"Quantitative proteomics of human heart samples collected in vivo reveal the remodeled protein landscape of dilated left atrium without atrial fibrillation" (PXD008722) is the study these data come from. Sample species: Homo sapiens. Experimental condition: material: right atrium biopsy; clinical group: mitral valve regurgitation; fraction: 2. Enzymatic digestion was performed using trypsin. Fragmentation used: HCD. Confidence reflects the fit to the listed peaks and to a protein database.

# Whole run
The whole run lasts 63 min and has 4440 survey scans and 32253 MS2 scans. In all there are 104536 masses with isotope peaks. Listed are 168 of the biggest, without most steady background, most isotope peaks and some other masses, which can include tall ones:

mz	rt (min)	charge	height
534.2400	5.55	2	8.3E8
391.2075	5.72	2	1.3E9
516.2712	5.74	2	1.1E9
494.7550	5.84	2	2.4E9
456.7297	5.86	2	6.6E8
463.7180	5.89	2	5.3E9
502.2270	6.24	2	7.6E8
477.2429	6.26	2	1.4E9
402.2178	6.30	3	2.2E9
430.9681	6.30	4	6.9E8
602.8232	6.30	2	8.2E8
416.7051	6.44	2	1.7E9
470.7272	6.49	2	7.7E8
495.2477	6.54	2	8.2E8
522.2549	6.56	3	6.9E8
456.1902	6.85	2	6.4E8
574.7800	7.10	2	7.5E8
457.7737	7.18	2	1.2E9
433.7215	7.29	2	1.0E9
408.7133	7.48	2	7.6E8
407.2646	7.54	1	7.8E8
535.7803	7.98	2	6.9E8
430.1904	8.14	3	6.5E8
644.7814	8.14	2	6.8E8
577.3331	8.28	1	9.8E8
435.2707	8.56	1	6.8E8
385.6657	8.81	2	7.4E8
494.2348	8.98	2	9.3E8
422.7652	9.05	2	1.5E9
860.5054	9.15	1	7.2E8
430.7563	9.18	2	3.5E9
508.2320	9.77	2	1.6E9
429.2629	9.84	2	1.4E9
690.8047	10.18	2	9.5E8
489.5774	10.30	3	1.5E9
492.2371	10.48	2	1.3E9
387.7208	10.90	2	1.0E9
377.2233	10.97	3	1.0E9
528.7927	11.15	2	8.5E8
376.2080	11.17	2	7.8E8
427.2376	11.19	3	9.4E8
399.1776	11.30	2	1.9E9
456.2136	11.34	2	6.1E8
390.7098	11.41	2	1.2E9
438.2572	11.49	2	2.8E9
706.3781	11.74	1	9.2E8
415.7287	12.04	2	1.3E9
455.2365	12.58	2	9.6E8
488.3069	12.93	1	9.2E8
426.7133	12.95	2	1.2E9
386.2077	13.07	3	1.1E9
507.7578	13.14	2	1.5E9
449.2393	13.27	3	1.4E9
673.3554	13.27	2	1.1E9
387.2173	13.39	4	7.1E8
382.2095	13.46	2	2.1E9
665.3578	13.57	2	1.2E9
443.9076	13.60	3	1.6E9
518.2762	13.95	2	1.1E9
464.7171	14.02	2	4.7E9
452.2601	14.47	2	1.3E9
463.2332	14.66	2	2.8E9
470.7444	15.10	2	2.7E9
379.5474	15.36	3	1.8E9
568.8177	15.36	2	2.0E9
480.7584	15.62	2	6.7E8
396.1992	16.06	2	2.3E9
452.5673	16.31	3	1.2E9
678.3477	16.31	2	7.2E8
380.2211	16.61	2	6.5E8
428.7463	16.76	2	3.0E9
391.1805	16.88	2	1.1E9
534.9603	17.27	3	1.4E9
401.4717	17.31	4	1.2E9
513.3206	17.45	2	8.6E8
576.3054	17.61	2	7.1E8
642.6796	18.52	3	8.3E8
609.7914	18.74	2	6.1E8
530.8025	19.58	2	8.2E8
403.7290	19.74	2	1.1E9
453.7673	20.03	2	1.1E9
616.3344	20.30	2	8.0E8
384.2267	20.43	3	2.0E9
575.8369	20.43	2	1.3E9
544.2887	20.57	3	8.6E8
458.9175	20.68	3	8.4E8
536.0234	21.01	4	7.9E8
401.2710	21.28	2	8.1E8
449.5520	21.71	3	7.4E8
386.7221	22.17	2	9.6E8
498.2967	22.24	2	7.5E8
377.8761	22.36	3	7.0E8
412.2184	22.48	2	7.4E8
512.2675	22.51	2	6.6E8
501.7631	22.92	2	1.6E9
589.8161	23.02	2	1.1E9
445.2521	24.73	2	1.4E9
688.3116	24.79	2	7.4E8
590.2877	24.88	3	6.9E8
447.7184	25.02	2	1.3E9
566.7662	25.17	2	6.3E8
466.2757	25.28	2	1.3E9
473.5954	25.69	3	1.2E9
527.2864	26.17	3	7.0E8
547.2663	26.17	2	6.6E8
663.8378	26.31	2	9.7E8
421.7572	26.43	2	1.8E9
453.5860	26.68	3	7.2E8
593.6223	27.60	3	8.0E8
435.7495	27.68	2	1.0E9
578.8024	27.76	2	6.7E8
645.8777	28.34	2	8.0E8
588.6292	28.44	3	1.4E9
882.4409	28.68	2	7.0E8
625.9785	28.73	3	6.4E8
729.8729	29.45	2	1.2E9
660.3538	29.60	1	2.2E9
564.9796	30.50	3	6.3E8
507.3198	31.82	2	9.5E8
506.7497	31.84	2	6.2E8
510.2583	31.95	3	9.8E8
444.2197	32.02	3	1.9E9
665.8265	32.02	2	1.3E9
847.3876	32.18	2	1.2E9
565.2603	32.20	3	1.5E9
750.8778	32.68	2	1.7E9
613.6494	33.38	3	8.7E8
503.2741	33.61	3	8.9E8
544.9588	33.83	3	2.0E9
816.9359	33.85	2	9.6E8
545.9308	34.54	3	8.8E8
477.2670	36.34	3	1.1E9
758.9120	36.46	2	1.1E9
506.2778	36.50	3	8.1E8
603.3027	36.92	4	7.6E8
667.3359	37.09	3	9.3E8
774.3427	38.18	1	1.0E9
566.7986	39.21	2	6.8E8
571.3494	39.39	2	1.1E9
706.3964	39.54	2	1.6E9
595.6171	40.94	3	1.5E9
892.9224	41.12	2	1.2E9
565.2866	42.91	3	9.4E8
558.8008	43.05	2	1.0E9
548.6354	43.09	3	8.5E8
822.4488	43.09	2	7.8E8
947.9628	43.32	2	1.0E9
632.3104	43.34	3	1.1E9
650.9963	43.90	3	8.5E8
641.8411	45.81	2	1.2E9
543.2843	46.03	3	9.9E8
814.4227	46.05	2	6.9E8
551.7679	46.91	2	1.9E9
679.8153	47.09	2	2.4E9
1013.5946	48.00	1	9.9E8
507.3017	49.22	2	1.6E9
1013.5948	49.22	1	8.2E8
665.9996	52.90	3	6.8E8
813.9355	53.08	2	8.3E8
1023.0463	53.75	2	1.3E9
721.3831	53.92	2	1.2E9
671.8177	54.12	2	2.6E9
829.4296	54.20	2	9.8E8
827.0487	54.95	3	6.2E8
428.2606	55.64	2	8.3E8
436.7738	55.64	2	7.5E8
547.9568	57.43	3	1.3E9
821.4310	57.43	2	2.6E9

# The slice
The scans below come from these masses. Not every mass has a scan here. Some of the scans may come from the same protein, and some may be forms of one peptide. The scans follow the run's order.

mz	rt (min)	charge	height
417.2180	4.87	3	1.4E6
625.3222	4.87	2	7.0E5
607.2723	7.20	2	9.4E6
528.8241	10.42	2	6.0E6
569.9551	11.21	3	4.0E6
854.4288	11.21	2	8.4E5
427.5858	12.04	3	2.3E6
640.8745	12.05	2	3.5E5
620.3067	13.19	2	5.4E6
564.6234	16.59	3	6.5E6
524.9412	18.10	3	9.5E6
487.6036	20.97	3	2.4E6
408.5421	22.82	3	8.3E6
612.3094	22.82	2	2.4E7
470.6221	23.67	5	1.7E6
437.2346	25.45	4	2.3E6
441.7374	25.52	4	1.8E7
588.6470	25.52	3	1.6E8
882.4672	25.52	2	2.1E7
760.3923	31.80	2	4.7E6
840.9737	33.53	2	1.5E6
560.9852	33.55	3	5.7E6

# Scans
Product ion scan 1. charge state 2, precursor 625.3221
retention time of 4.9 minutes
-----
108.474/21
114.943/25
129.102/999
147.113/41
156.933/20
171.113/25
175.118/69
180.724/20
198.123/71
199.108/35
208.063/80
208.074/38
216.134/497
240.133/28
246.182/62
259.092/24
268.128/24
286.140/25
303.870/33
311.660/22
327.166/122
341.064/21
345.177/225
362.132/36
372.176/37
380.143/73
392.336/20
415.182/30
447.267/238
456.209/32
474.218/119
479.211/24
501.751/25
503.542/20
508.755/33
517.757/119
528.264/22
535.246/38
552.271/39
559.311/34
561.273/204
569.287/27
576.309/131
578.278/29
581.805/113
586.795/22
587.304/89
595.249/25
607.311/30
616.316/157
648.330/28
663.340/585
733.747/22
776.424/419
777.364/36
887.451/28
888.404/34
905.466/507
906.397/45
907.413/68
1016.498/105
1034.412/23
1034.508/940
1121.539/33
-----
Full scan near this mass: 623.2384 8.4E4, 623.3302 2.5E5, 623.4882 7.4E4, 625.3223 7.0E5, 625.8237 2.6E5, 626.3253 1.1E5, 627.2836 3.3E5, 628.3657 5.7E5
Top candidate: SKEELSEGSRK
Estimated confidence: very high, 99%
Matched peaks:
-----
108.474/21 ?
114.943/25 ?
129.102/999 y1-H2O
147.113/41 y1
156.933/20 ?
171.113/25 ?
175.118/69 ?
180.724/20 ?
198.123/71 b2-H2O
199.108/35 b2-NH3
208.063/80 ?
208.074/38 ?
216.134/497 b2
240.133/28 ?
246.182/62 ?
259.092/24 int EE
268.128/24 ?
286.140/25 ?
303.870/33 ?
311.660/22 ?
327.166/122 b3-H2O
341.064/21 ?
345.177/225 b3
362.132/36 ?
372.176/37 int EEL
380.143/73 ?
392.336/20 ?
415.182/30 ?
447.267/238 y4
456.209/32 b4-H2O
474.218/119 b4
479.211/24 ?
501.751/25 ?
503.542/20 ?
508.755/33 y9-H2O++
517.757/119 y9++
528.264/22 ?
535.246/38 ?
552.271/39 b10++
559.311/34 a5
561.273/204 ?
569.287/27 b5-H2O
576.309/131 y5
578.278/29 ?
581.805/113 y10++
586.795/22 ?
587.304/89 b5
595.249/25 ?
607.311/30 ?
616.316/157 precursor-H2O++
648.330/28 ?
663.340/585 y6
733.747/22 ?
776.424/419 y7
777.364/36 ?
887.451/28 y8-H2O
888.404/34 ?
905.466/507 y8
906.397/45 ?
907.413/68 ?
1016.498/105 y9-H2O
1034.412/23 ?
1034.508/940 y9
1121.539/33 ?
-----

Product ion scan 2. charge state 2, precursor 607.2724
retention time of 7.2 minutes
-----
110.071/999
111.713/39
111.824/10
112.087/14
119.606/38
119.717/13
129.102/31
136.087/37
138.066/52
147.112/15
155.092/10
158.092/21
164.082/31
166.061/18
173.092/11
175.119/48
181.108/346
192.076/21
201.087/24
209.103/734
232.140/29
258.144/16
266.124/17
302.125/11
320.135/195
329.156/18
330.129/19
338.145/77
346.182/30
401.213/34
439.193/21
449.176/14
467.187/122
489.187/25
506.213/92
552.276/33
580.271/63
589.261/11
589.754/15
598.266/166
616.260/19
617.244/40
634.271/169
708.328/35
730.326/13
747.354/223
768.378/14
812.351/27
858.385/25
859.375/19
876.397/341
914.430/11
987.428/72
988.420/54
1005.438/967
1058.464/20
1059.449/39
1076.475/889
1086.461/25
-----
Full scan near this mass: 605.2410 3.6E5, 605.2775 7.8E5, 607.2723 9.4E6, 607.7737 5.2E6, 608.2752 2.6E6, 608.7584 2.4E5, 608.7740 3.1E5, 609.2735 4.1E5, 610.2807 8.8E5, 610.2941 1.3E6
Top candidate: HAEEIQC[Carbamidomethyl]NGR
Estimated confidence: very high, 99%
Matched peaks:
-----
110.071/999 imm H
111.713/39 ?
111.824/10 ?
112.087/14 imm R-NH3
119.606/38 ?
119.717/13 ?
129.102/31 ?
136.087/37 ?
138.066/52 ?
147.112/15 ?
155.092/10 ?
158.092/21 y1-NH3
164.082/31 ?
166.061/18 ?
173.092/11 int AE-CO
175.119/48 y1
181.108/346 a2
192.076/21 ?
201.087/24 int AE
209.103/734 b2
232.140/29 y2
258.144/16 ?
266.124/17 ?
302.125/11 ?
320.135/195 b3-H2O
329.156/18 y3-NH3
330.129/19 int AEE
338.145/77 b3
346.182/30 y3
401.213/34 ?
439.193/21 a4
449.176/14 b4-H2O
467.187/122 b4
489.187/25 y4-NH3
506.213/92 y4
552.276/33 a5
580.271/63 b5
589.261/11 ?
589.754/15 ?
598.266/166 precursor-H2O++
616.260/19 ?
617.244/40 y5-NH3
634.271/169 y5
708.328/35 b6
730.326/13 y6-NH3
747.354/223 y6
768.378/14 ?
812.351/27 ?
858.385/25 y7-H2O
859.375/19 y7-NH3
876.397/341 y7
914.430/11 ?
987.428/72 y8-H2O
988.420/54 y8-NH3
1005.438/967 y8
1058.464/20 y9-H2O
1059.449/39 y9-NH3
1076.475/889 y9
1086.461/25 ?
-----

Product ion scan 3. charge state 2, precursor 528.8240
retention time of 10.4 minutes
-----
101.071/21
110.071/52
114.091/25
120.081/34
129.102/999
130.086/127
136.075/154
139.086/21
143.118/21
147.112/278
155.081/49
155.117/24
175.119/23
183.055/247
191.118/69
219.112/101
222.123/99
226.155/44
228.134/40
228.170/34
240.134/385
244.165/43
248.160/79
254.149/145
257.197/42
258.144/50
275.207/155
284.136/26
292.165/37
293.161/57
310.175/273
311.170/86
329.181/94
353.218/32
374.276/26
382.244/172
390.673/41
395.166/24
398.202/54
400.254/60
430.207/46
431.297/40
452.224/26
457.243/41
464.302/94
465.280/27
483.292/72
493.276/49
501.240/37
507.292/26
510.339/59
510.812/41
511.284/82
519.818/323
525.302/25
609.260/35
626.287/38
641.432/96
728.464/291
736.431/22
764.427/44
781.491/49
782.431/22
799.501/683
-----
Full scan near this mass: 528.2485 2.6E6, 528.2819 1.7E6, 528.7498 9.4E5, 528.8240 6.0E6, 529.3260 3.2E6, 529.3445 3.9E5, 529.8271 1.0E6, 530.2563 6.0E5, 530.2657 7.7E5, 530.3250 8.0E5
Top candidate: EKASLPGVKK
Estimated confidence: very high, 99%
Matched peaks:
-----
101.071/21 ?
110.071/52 ?
114.091/25 ?
120.081/34 ?
129.102/999 y1-H2O
130.086/127 y1-NH3
136.075/154 ?
139.086/21 ?
143.118/21 ?
147.112/278 y1
155.081/49 int PG
155.117/24 ?
175.119/23 ?
183.055/247 ?
191.118/69 ?
219.112/101 ?
222.123/99 ?
226.155/44 ?
228.134/40 ?
228.170/34 int VK
240.134/385 b2-H2O
244.165/43 ?
248.160/79 ?
254.149/145 int PGV
257.197/42 y2-H2O
258.144/50 b2
275.207/155 y2
284.136/26 ?
292.165/37 ?
293.161/57 ?
310.175/273 ?
311.170/86 b3-H2O
329.181/94 b3
353.218/32 ?
374.276/26 y3
382.244/172 int PGVK
390.673/41 ?
395.166/24 ?
398.202/54 b4-H2O
400.254/60 y8++
430.207/46 ?
431.297/40 y4
452.224/26 ?
457.243/41 ?
464.302/94 y9++
465.280/27 ?
483.292/72 ?
493.276/49 ?
501.240/37 ?
507.292/26 ?
510.339/59 ?
510.812/41 ?
511.284/82 b5-H2O
519.818/323 precursor-H2O++
525.302/25 ?
609.260/35 ?
626.287/38 ?
641.432/96 y6
728.464/291 y7
736.431/22 ?
764.427/44 b8-H2O
781.491/49 y8-H2O
782.431/22 b8
799.501/683 y8
-----

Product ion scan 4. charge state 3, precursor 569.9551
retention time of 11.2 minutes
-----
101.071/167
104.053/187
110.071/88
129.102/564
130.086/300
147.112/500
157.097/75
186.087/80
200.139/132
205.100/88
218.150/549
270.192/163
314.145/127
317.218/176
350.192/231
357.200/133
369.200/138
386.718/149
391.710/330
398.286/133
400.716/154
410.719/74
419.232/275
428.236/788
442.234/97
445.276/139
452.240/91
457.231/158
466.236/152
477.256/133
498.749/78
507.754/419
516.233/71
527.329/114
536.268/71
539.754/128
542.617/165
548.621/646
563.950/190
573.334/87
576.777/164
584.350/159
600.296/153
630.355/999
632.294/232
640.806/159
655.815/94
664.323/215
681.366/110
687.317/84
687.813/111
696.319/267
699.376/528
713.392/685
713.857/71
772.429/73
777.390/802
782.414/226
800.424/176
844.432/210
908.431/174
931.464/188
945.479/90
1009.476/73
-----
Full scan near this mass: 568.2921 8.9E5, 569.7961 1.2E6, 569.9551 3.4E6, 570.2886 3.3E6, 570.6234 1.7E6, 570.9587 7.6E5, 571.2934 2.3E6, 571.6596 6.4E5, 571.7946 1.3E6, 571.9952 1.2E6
Top candidate: RLKEGDTMM[Oxidation]GQQVAK
Estimated confidence: very high, 99%
Matched peaks:
-----
101.071/167 imm Q
104.053/187 imm M
110.071/88 ?
129.102/564 y1-H2O
130.086/300 y1-NH3
147.112/500 y1
157.097/75 ?
186.087/80 int GQ
200.139/132 y2-H2O
205.100/88 ?
218.150/549 y2
270.192/163 b2
314.145/127 int GQQ
317.218/176 y3
350.192/231 b6++
357.200/133 ?
369.200/138 ?
386.718/149 ?
391.710/330 b7-H2O++
398.286/133 b3
400.716/154 b7++
410.719/74 ?
419.232/275 ?
428.236/788 ?
442.234/97 ?
445.276/139 y4
452.240/91 ?
457.231/158 b8-H2O++
466.236/152 b8++
477.256/133 ?
498.749/78 ?
507.754/419 ?
516.233/71 ?
527.329/114 b4
536.268/71 ?
539.754/128 b9++
542.617/165 ?
548.621/646 precursor-CH4SO+++
563.950/190 precursor-H2O+++
573.334/87 y5
576.777/164 ?
584.350/159 b5
600.296/153 ?
630.355/999 y6
632.294/232 b11++
640.806/159 ?
655.815/94 ?
664.323/215 ?
681.366/110 b6-H2O
687.317/84 b12-H2O++
687.813/111 b12-NH3++
696.319/267 b12++
699.376/528 b6
713.392/685 y7-CH4SO
713.857/71 ?
772.429/73 a7
777.390/802 y7
782.414/226 b7-H2O
800.424/176 b7
844.432/210 y8-CH4SO
908.431/174 y8
931.464/188 b8
945.479/90 y9-CH4SO
1009.476/73 y9
-----

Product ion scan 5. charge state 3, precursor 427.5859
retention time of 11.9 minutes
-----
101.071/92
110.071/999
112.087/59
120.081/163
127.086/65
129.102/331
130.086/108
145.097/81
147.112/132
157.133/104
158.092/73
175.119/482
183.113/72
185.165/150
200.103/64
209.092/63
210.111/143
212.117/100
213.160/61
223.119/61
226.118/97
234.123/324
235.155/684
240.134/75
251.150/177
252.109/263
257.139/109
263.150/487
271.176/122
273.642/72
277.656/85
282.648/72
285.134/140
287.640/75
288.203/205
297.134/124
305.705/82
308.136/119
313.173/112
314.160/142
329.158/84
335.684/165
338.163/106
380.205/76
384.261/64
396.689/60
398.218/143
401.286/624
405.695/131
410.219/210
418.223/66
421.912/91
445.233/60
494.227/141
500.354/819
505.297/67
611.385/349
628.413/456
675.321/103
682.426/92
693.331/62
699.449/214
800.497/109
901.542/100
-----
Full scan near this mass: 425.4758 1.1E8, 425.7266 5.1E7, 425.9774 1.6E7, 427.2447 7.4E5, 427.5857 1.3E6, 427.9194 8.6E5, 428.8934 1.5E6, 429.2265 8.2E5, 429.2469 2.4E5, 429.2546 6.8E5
Top candidate: HNKTTAQVLIR
Estimated confidence: very high, 99%
Matched peaks:
-----
101.071/92 imm Q
110.071/999 imm H
112.087/59 imm R-NH3
120.081/163 ?
127.086/65 ?
129.102/331 ?
130.086/108 ?
145.097/81 ?
147.112/132 ?
157.133/104 ?
158.092/73 y1-NH3
175.119/482 y1
183.113/72 ?
185.165/150 int VL-CO
200.103/64 int AQ
209.092/63 ?
210.111/143 ?
212.117/100 ?
213.160/61 int VL
223.119/61 ?
226.118/97 ?
234.123/324 ?
235.155/684 ?
240.134/75 ?
251.150/177 ?
252.109/263 b2
257.139/109 ?
263.150/487 ?
271.176/122 y2-NH3
273.642/72 ?
277.656/85 ?
282.648/72 b5-H2O++
285.134/140 ?
287.640/75 ?
288.203/205 y2
297.134/124 ?
305.705/82 ?
308.136/119 ?
313.173/112 ?
314.160/142 ?
329.158/84 ?
335.684/165 ?
338.163/106 ?
380.205/76 b3
384.261/64 y3-NH3
396.689/60 ?
398.218/143 ?
401.286/624 y3
405.695/131 ?
410.219/210 ?
418.223/66 ?
421.912/91 precursor-NH3+++
445.233/60 ?
494.227/141 ?
500.354/819 y4
505.297/67 ?
611.385/349 y5-NH3
628.413/456 y5
675.321/103 ?
682.426/92 y6-NH3
693.331/62 ?
699.449/214 y6
800.497/109 y7
901.542/100 y8
-----

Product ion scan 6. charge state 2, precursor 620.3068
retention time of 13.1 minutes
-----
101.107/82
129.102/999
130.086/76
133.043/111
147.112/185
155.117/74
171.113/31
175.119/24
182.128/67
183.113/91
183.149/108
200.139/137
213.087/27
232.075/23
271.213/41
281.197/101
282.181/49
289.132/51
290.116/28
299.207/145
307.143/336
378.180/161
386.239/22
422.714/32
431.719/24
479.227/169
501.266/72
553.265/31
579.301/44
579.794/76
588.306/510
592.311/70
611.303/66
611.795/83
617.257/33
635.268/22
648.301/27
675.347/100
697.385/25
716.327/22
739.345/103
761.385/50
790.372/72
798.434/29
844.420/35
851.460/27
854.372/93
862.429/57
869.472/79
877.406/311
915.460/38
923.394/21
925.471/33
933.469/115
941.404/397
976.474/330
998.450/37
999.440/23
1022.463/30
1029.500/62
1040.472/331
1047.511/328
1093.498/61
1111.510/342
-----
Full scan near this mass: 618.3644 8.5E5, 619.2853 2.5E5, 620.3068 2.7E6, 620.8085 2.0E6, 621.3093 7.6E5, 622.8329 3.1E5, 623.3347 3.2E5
Top candidate: KAVSDM[Oxidation]LTAC[Carbamidomethyl]K
Estimated confidence: very high, 99%
Matched peaks:
-----
101.107/82 a1
129.102/999 y1-H2O
130.086/76 y1-NH3
133.043/111 imm C(cam)
147.112/185 y1
155.117/74 ?
171.113/31 int AV
175.119/24 ?
182.128/67 b2-H2O
183.113/91 b2-NH3
183.149/108 ?
200.139/137 b2
213.087/27 ?
232.075/23 int AC[Carbamidomethyl]
271.213/41 a3
281.197/101 b3-H2O
282.181/49 b3-NH3
289.132/51 y2-H2O
290.116/28 y2-NH3
299.207/145 b3
307.143/336 y2
378.180/161 y3
386.239/22 b4
422.714/32 b8-H2O++
431.719/24 b8++
479.227/169 y4
501.266/72 b5
553.265/31 ?
579.301/44 ?
579.794/76 ?
588.306/510 precursor-CH4SO++
592.311/70 y5
611.303/66 precursor-H2O++
611.795/83 precursor-NH3++
617.257/33 ?
635.268/22 ?
648.301/27 b6
675.347/100 y6-CH4SO
697.385/25 b7-CH4SO
716.327/22 ?
739.345/103 y6
761.385/50 b7
790.372/72 y7-CH4SO
798.434/29 b8-CH4SO
844.420/35 b8-H2O
851.460/27 ?
854.372/93 y7
862.429/57 b8
869.472/79 b9-CH4SO
877.406/311 y8-CH4SO
915.460/38 b9-H2O
923.394/21 y8-H2O
925.471/33 ?
933.469/115 b9
941.404/397 y8
976.474/330 y9-CH4SO
998.450/37 ?
999.440/23 ?
1022.463/30 y9-H2O
1029.500/62 b10-CH4SO
1040.472/331 y9
1047.511/328 y10-CH4SO
1093.498/61 b10
1111.510/342 y10
-----

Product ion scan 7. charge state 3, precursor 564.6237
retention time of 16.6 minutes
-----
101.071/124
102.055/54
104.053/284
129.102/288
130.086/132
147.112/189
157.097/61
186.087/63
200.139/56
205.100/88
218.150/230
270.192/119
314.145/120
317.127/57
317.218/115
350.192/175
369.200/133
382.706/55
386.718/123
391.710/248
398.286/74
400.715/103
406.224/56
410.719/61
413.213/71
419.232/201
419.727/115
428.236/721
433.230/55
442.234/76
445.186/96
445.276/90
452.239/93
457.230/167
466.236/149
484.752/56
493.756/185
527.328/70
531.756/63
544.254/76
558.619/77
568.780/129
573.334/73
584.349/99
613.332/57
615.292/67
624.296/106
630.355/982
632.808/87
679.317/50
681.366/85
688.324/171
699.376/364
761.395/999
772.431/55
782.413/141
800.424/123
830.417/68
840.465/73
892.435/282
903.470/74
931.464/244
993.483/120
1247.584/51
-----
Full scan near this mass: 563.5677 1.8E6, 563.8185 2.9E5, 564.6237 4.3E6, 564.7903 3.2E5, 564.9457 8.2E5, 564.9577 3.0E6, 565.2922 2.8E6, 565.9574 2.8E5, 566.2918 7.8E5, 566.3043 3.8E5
Relative to scan 4, the neutral mass is about 15.99 Da lighter. The peaks in common include that scan's b8, b8++, y1, y2, y3, y4, y5 and y6. Moved by the same mass, divided by the ion's charge: that scan's b9++ to 531.756, b11++ to 624.296, b12++ to 688.324, y7 to 761.395, y8 to 892.435.
Top candidate: RLKEGDTMMGQQVAK
Estimated confidence: very high, 99%
Matched peaks:
-----
101.071/124 imm Q
102.055/54 imm E
104.053/284 imm M
129.102/288 y1-H2O
130.086/132 y1-NH3
147.112/189 y1
157.097/61 ?
186.087/63 int GQ
200.139/56 y2-H2O
205.100/88 ?
218.150/230 y2
270.192/119 b2
314.145/120 int GQQ
317.127/57 int MGQ
317.218/115 y3
350.192/175 b6++
369.200/133 ?
382.706/55 ?
386.718/123 ?
391.710/248 b7-H2O++
398.286/74 b3
400.715/103 b7++
406.224/56 ?
410.719/61 ?
413.213/71 int GQQV
419.232/201 ?
419.727/115 ?
428.236/721 ?
433.230/55 ?
442.234/76 ?
445.186/96 int MGQQ
445.276/90 y4
452.239/93 ?
457.230/167 b8-H2O++
466.236/149 b8++
484.752/56 ?
493.756/185 ?
527.328/70 b4
531.756/63 b9++
544.254/76 ?
558.619/77 precursor-H2O+++
568.780/129 ?
573.334/73 y5
584.349/99 b5
613.332/57 y6-NH3
615.292/67 b11-H2O++
624.296/106 b11++
630.355/982 y6
632.808/87 ?
679.317/50 b12-H2O++
681.366/85 b6-H2O
688.324/171 b12++
699.376/364 b6
761.395/999 y7
772.431/55 a7
782.413/141 b7-H2O
800.424/123 b7
830.417/68 ?
840.465/73 ?
892.435/282 y8
903.470/74 a8
931.464/244 b8
993.483/120 y9
1247.584/51 b11
-----

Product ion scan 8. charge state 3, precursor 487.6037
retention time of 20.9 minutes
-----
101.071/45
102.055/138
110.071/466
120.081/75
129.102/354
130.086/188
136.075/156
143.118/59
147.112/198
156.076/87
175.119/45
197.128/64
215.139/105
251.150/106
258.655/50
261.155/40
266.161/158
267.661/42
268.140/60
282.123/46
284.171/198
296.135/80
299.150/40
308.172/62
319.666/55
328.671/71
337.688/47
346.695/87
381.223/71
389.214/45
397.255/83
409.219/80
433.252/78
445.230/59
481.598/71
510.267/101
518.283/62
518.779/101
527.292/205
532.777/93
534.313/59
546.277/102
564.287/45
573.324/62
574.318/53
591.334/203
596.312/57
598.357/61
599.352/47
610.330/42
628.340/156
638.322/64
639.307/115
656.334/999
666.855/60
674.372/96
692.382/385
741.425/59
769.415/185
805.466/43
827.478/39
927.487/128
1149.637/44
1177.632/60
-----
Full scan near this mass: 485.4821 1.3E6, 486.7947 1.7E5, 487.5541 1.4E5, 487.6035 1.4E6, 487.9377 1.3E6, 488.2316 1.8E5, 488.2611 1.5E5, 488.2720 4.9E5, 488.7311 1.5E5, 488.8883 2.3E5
Top candidate: QRLEEITGHLHK
Estimated confidence: very high, 99%
Matched peaks:
-----
101.071/45 a1
102.055/138 imm E
110.071/466 imm H
120.081/75 ?
129.102/354 y1-H2O
130.086/188 y1-NH3
136.075/156 ?
143.118/59 ?
147.112/198 y1
156.076/87 ?
175.119/45 ?
197.128/64 int IT-H2O
215.139/105 int IT
251.150/106 int HL
258.655/50 ?
261.155/40 ?
266.161/158 y2-H2O
267.661/42 y4++
268.140/60 b2-NH3
282.123/46 ?
284.171/198 y2
296.135/80 int TGH
299.150/40 ?
308.172/62 int GHL
319.666/55 b5-H2O++
328.671/71 b5++
337.688/47 y6-H2O++
346.695/87 y6++
381.223/71 b3-NH3
389.214/45 ?
397.255/83 y3
409.219/80 int ITGH
433.252/78 ?
445.230/59 int GHLH
481.598/71 precursor-H2O+++
510.267/101 b4-NH3
518.283/62 ?
518.779/101 ?
527.292/205 b4
532.777/93 b9++
534.313/59 y4
546.277/102 ?
564.287/45 ?
573.324/62 ?
574.318/53 ?
591.334/203 y5
596.312/57 ?
598.357/61 ?
599.352/47 ?
610.330/42 ?
628.340/156 a5
638.322/64 b5-H2O
639.307/115 b5-NH3
656.334/999 b5
666.855/60 ?
674.372/96 y6-H2O
692.382/385 y6
741.425/59 a6
769.415/185 b6
805.466/43 y7
827.478/39 ?
927.487/128 b8
1149.637/44 a10
1177.632/60 b10
-----

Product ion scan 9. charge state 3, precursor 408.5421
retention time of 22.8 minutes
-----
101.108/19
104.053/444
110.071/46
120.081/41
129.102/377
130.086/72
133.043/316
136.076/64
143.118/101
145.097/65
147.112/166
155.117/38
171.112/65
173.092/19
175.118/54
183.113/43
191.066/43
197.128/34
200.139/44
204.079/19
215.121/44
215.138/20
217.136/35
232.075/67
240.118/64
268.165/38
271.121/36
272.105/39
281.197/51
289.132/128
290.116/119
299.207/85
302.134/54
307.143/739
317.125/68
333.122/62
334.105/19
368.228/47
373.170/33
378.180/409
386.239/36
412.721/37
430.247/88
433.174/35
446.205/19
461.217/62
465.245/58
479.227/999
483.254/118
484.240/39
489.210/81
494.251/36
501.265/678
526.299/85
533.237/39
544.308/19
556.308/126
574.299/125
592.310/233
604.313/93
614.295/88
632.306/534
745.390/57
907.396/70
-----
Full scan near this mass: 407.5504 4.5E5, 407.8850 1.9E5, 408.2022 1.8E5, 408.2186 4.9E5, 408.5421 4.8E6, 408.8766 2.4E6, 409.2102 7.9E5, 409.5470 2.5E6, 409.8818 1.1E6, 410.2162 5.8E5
Compared with scan 6, this peptide measures about 15.99 Da lighter. Recurring here: scan 6's b3, b4, b5, y1, y2, y3, y4 and y5. Shifted by that mass: scan 6's b6 to 632.306, b7 to 745.390.
Top candidate: KAVSDMLTAC[Carbamidomethyl]K
Estimated confidence: very high, 99%
Matched peaks:
-----
101.108/19 a1
104.053/444 imm M
110.071/46 ?
120.081/41 ?
129.102/377 y1-H2O
130.086/72 y1-NH3
133.043/316 imm C(cam)
136.076/64 ?
143.118/101 int AV-CO
145.097/65 int TA-CO
147.112/166 y1
155.117/38 ?
171.112/65 int AV
173.092/19 int TA
175.118/54 ?
183.113/43 b2-NH3
191.066/43 ?
197.128/34 int LT-H2O
200.139/44 b2
204.079/19 int AC[Carbamidomethyl]-CO
215.121/44 ?
215.138/20 int LT
217.136/35 ?
232.075/67 int AC[Carbamidomethyl]
240.118/64 y4++
268.165/38 ?
271.121/36 ?
272.105/39 ?
281.197/51 b3-H2O
289.132/128 y2-H2O
290.116/119 y2-NH3
299.207/85 b3
302.134/54 int VSD
307.143/739 y2
317.125/68 ?
333.122/62 int TAC[Carbamidomethyl]
334.105/19 int SDM
368.228/47 b4-H2O
373.170/33 int AVSD
378.180/409 y3
386.239/36 b4
412.721/37 ?
430.247/88 ?
433.174/35 int VSDM
446.205/19 int LTAC[Carbamidomethyl]
461.217/62 y4-H2O
465.245/58 ?
479.227/999 y4
483.254/118 b5-H2O
484.240/39 b5-NH3
489.210/81 ?
494.251/36 ?
501.265/678 b5
526.299/85 ?
533.237/39 ?
544.308/19 ?
556.308/126 ?
574.299/125 y5-H2O
592.310/233 y5
604.313/93 a6
614.295/88 b6-H2O
632.306/534 b6
745.390/57 b7
907.396/70 y8-H2O
-----

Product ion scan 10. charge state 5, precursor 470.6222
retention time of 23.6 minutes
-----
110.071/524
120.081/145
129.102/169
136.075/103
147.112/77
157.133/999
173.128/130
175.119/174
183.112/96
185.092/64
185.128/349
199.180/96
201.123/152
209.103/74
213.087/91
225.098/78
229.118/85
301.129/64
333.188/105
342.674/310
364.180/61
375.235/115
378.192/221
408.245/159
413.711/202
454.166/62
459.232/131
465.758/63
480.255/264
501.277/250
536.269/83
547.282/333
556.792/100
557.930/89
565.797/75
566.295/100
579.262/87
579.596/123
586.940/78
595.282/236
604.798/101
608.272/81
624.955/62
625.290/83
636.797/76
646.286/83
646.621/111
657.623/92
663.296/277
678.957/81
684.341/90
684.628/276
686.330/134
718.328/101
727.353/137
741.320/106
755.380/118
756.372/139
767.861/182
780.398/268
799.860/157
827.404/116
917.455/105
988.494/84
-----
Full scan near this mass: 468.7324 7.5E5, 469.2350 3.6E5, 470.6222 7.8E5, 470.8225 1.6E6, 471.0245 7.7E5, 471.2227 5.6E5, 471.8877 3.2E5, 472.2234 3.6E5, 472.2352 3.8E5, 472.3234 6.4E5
Top candidate: ALLN[Deamidated]NSHYYHM[Oxidation]AHGKDFASR
Estimated confidence: low, 45%
Other candidates: ALLNN[Deamidated]SHYYHM[Oxidation]AHGKDFASR (low, 45%)
Matched peaks for the first candidate:
-----
110.071/524 imm H
120.081/145 imm F
129.102/169 ?
136.075/103 imm Y
147.112/77 ?
157.133/999 a2
173.128/130 ?
175.119/174 y1
183.112/96 ?
185.092/64 ?
185.128/349 b2
199.180/96 ?
201.123/152 int LN[Deamidated]-CO
209.103/74 int AH
213.087/91 ?
225.098/78 int SH
229.118/85 int LN[Deamidated]
301.129/64 int HY
333.188/105 y3
342.674/310 ?
364.180/61 ?
375.235/115 ?
378.192/221 ?
408.245/159 ?
413.711/202 ?
454.166/62 int N[Deamidated]NSH
459.232/131 y8++
465.758/63 ?
480.255/264 y4
501.277/250 ?
536.269/83 ?
547.282/333 ?
556.792/100 ?
557.930/89 ?
565.797/75 ?
566.295/100 ?
579.262/87 y14+++
579.596/123 y14+++ isotope
586.940/78 ?
595.282/236 y5
604.798/101 y11-CH4SO++
608.272/81 y15+++
624.955/62 ?
625.290/83 ?
636.797/76 y11++
646.286/83 y16+++
646.621/111 y16+++ isotope
657.623/92 ?
663.296/277 ?
678.957/81 ?
684.341/90 ?
684.628/276 y17+++
686.330/134 y12-CH4SO++
718.328/101 y12++
727.353/137 ?
741.320/106 ?
755.380/118 ?
756.372/139 ?
767.861/182 y13-CH4SO++
780.398/268 y7
799.860/157 y13++
827.404/116 ?
917.455/105 y8
988.494/84 y9
-----

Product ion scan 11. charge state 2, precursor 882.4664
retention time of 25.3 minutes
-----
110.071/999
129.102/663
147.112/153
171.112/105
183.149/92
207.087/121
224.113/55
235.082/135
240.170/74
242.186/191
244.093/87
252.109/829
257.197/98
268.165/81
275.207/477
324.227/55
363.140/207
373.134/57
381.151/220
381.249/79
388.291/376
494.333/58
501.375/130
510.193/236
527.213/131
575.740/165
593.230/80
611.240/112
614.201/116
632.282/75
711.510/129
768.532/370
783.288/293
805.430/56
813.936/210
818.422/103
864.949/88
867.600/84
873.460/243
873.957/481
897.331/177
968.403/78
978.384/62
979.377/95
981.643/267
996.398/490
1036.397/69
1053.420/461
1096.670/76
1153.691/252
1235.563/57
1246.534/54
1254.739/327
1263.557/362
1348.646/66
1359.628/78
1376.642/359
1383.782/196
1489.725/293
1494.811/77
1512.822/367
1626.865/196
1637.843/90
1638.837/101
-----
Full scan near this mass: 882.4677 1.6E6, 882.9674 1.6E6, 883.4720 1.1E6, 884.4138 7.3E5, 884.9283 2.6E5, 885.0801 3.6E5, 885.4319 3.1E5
Top candidate: HNEETGDNVGPLIIKK
Estimated confidence: very high, 99%
Matched peaks:
-----
110.071/999 imm H
129.102/663 y1-H2O
147.112/153 y1
171.112/105 ?
183.149/92 ?
207.087/121 ?
224.113/55 a2
235.082/135 b2-NH3
240.170/74 ?
242.186/191 int IK
244.093/87 int NE
252.109/829 b2
257.197/98 y2-H2O
268.165/81 int GPL
275.207/477 y2
324.227/55 int PLI
363.140/207 b3-H2O
373.134/57 int NEE
381.151/220 b3
381.249/79 int GPLI
388.291/376 y3
494.333/58 ?
501.375/130 y4
510.193/236 b4
527.213/131 b10++
575.740/165 b11++
593.230/80 b5-H2O
611.240/112 b5
614.201/116 ?
632.282/75 b12++
711.510/129 y6
768.532/370 y7
783.288/293 b7
805.430/56 y15-NH3++
813.936/210 y15++
818.422/103 ?
864.949/88 ?
867.600/84 y8
873.460/243 precursor-H2O++
873.957/481 precursor-NH3++
897.331/177 b8
968.403/78 a9
978.384/62 b9-H2O
979.377/95 b9-NH3
981.643/267 y9
996.398/490 b9
1036.397/69 b10-NH3
1053.420/461 b10
1096.670/76 y10
1153.691/252 y11
1235.563/57 a12
1246.534/54 b12-NH3
1254.739/327 y12
1263.557/362 b12
1348.646/66 a13
1359.628/78 ?
1376.642/359 b13
1383.782/196 y13
1489.725/293 b14
1494.811/77 y14-H2O
1512.822/367 y14
1626.865/196 y15
1637.843/90 ?
1638.837/101 ?
-----

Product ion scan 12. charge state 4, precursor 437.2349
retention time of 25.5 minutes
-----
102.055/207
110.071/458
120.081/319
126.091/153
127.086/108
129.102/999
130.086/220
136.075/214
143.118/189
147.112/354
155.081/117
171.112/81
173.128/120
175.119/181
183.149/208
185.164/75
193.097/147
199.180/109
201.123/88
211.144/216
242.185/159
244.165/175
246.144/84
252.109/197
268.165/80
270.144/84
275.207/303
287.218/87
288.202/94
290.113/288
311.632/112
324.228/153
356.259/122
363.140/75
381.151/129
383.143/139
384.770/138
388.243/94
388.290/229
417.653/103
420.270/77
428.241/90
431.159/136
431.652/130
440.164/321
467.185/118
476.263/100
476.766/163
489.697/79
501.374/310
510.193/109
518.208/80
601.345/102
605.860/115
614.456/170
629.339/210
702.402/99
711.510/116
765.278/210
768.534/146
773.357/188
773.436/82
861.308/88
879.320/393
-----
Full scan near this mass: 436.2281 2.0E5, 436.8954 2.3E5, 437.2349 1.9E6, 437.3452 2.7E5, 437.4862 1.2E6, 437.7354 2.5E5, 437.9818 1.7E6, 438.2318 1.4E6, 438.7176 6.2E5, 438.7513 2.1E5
Against scan 11, the neutral mass is about 18.01 Da lighter. The peaks in common include scan 11's b3, b4, y1, y2, y3, y4, y6 and y7. Moved by the same mass, divided by the ion's charge: that scan's b7 to 765.278, b8 to 879.320, b10++ to 518.208.
Top candidate: HNEETGD[Dehydrated]NVGPLIIKK
Estimated confidence: moderate, 65%
Other candidates: HNEET[Dehydrated]GDNVGPLIIKK (very low, 20%)
Matched peaks for the first candidate:
-----
102.055/207 imm E
110.071/458 imm H
120.081/319 ?
126.091/153 ?
127.086/108 int GP-CO
129.102/999 y1-H2O
130.086/220 y1-NH3
136.075/214 ?
143.118/189 ?
147.112/354 y1
155.081/117 int GP
171.112/81 ?
173.128/120 ?
175.119/181 ?
183.149/208 int PL-CO
185.164/75 ?
193.097/147 ?
199.180/109 ?
201.123/88 ?
211.144/216 int PL
242.185/159 int IK
244.165/175 ?
246.144/84 ?
252.109/197 b2
268.165/80 int GPL
270.144/84 ?
275.207/303 y2
287.218/87 ?
288.202/94 ?
290.113/288 ?
311.632/112 ?
324.228/153 int PLI
356.259/122 y6++
363.140/75 b3-H2O
381.151/129 b3
383.143/139 b7++
384.770/138 y7++
388.243/94 ?
388.290/229 y3
417.653/103 ?
420.270/77 ?
428.241/90 ?
431.159/136 b8-H2O++
431.652/130 b8-NH3++
440.164/321 b8++
467.185/118 ?
476.263/100 ?
476.766/163 ?
489.697/79 b9++
501.374/310 y4
510.193/109 b4
518.208/80 b10++
601.345/102 ?
605.860/115 ?
614.456/170 y5
629.339/210 ?
702.402/99 ?
711.510/116 y6
765.278/210 b7
768.534/146 y7
773.357/188 ?
773.436/82 ?
861.308/88 b8-H2O
879.320/393 b8
-----

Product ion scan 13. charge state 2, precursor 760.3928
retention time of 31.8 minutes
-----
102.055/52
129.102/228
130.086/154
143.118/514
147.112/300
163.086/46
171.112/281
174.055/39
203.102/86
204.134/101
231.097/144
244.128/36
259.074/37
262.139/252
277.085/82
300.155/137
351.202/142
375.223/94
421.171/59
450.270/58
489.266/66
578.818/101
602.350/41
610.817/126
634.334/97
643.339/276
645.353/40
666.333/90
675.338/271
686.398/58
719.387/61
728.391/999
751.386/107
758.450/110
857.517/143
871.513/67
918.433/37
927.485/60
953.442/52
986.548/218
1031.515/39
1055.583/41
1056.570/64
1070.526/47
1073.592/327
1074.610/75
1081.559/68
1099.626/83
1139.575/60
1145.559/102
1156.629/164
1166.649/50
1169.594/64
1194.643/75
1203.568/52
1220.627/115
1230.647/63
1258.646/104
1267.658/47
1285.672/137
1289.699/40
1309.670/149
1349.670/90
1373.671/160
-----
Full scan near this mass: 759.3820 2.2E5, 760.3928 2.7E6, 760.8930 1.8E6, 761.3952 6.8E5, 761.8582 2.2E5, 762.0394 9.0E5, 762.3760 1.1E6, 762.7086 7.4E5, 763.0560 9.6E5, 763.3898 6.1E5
Top candidate: GIEM[Oxidation]SEVRLNLDK
Estimated confidence: very high, 99%
Matched peaks:
-----
102.055/52 imm E
129.102/228 y1-H2O
130.086/154 y1-NH3
143.118/514 a2
147.112/300 y1
163.086/46 ?
171.112/281 b2
174.055/39 ?
203.102/86 ?
204.134/101 ?
231.097/144 ?
244.128/36 y2-H2O
259.074/37 int EM[Oxidation]-H2O
262.139/252 y2
277.085/82 int EM[Oxidation]
300.155/137 b3
351.202/142 ?
375.223/94 y3
421.171/59 ?
450.270/58 ?
489.266/66 y4
578.818/101 y10-CH4SO++
602.350/41 y5
610.817/126 y10++
634.334/97 ?
643.339/276 y11-CH4SO++
645.353/40 ?
666.333/90 y11-H2O++
675.338/271 y11++
686.398/58 ?
719.387/61 ?
728.391/999 precursor-CH4SO++
751.386/107 precursor-H2O++
758.450/110 y6
857.517/143 y7
871.513/67 ?
918.433/37 b8
927.485/60 ?
953.442/52 ?
986.548/218 ?
1031.515/39 b9
1055.583/41 y9-H2O
1056.570/64 y9-NH3
1070.526/47 ?
1073.592/327 y9
1074.610/75 ?
1081.559/68 b10-CH4SO
1099.626/83 ?
1139.575/60 ?
1145.559/102 b10
1156.629/164 y10-CH4SO
1166.649/50 ?
1169.594/64 ?
1194.643/75 b11-CH4SO
1203.568/52 ?
1220.627/115 y10
1230.647/63 a11
1258.646/104 b11
1267.658/47 ?
1285.672/137 y11-CH4SO
1289.699/40 ?
1309.670/149 b12-CH4SO
1349.670/90 y11
1373.671/160 b12
-----

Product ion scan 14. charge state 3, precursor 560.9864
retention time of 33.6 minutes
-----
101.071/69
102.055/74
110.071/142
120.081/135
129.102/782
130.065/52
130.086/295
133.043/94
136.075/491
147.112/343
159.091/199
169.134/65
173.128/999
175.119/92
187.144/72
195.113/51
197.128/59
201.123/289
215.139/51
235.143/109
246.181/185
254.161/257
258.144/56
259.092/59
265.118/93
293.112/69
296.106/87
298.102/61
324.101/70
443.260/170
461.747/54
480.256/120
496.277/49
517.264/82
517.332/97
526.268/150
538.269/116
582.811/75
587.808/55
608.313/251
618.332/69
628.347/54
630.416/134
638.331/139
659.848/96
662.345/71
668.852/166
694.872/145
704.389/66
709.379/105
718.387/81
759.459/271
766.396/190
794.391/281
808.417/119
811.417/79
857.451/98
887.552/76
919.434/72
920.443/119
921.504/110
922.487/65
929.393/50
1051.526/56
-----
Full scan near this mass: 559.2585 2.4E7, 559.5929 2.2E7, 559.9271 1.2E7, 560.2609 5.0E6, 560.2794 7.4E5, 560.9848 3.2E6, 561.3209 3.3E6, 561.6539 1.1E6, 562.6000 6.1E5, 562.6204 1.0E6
Top candidate: PRPEQWKEIATVVK
Estimated confidence: very high, 99%
Matched peaks:
-----
101.071/69 imm Q
102.055/74 imm E
110.071/142 ?
120.081/135 ?
129.102/782 y1-H2O
130.065/52 ?
130.086/295 y1-NH3
133.043/94 ?
136.075/491 ?
147.112/343 y1
159.091/199 imm W
169.134/65 ?
173.128/999 y3++
175.119/92 ?
187.144/72 ?
195.113/51 ?
197.128/59 ?
201.123/289 int TV
215.139/51 y4-NH3++
235.143/109 ?
246.181/185 y2
254.161/257 b2
258.144/56 int KE
259.092/59 ?
265.118/93 ?
293.112/69 ?
296.106/87 ?
298.102/61 ?
324.101/70 ?
443.260/170 ?
461.747/54 b7++
480.256/120 b4
496.277/49 ?
517.264/82 b8-H2O++
517.332/97 y5
526.268/150 b8++
538.269/116 ?
582.811/75 b9++
587.808/55 ?
608.313/251 b5
618.332/69 b10++
628.347/54 ?
630.416/134 y6
638.331/139 ?
659.848/96 b11-H2O++
662.345/71 ?
668.852/166 b11++
694.872/145 ?
704.389/66 ?
709.379/105 b12-H2O++
718.387/81 b12++
759.459/271 y7
766.396/190 a6
794.391/281 b6
808.417/119 ?
811.417/79 ?
857.451/98 ?
887.552/76 y8
919.434/72 ?
920.443/119 ?
921.504/110 ?
922.487/65 b7
929.393/50 ?
1051.526/56 b8
-----

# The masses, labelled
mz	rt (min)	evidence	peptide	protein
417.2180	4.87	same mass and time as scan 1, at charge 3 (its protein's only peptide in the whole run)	SKEELSEGSRK	TMEM38A (rests on one peptide)
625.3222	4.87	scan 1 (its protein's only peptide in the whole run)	SKEELSEGSRK	TMEM38A (rests on one peptide)
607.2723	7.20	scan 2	HAEEIQC[Carbamidomethyl]NGR	CSRP3
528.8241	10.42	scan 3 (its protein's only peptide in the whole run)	EKASLPGVKK	EEF1B2 (rests on one peptide)
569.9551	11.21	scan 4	RLKEGDTMM[Oxidation]GQQVAK	PTGR1
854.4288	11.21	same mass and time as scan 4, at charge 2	RLKEGDTMM[Oxidation]GQQVAK	PTGR1
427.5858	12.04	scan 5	HNKTTAQVLIR	AKR1B1
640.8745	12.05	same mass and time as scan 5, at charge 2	HNKTTAQVLIR	AKR1B1
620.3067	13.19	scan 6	KAVSDM[Oxidation]LTAC[Carbamidomethyl]K	TLN2
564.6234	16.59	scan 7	RLKEGDTMMGQQVAK	PTGR1
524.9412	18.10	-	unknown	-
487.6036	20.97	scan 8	QRLEEITGHLHK	MTHFR
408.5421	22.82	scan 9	KAVSDMLTAC[Carbamidomethyl]K	TLN2
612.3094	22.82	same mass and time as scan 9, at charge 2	KAVSDMLTAC[Carbamidomethyl]K	TLN2
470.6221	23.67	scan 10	ALLN[Deamidated]NSHYYHM[Oxidation]AHGKDFASR (site uncertain)	DLD
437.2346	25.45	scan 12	HNEETGD[Dehydrated]NVGPLIIKK (site uncertain)	CISD1
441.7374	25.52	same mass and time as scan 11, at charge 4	HNEETGDNVGPLIIKK	CISD1
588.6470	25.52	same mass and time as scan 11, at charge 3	HNEETGDNVGPLIIKK	CISD1
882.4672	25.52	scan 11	HNEETGDNVGPLIIKK	CISD1
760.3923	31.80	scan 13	GIEM[Oxidation]SEVRLNLDK	DLD
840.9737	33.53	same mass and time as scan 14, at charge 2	PRPEQWKEIATVVK	GOT2
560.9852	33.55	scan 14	PRPEQWKEIATVVK	GOT2

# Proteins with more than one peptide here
- Scans 10 and 13: 2 peptides of Dihydrolipoyl dehydrogenase, mitochondrial (DLD, P09622). These scans cover residues 90-122 of its 509 residues.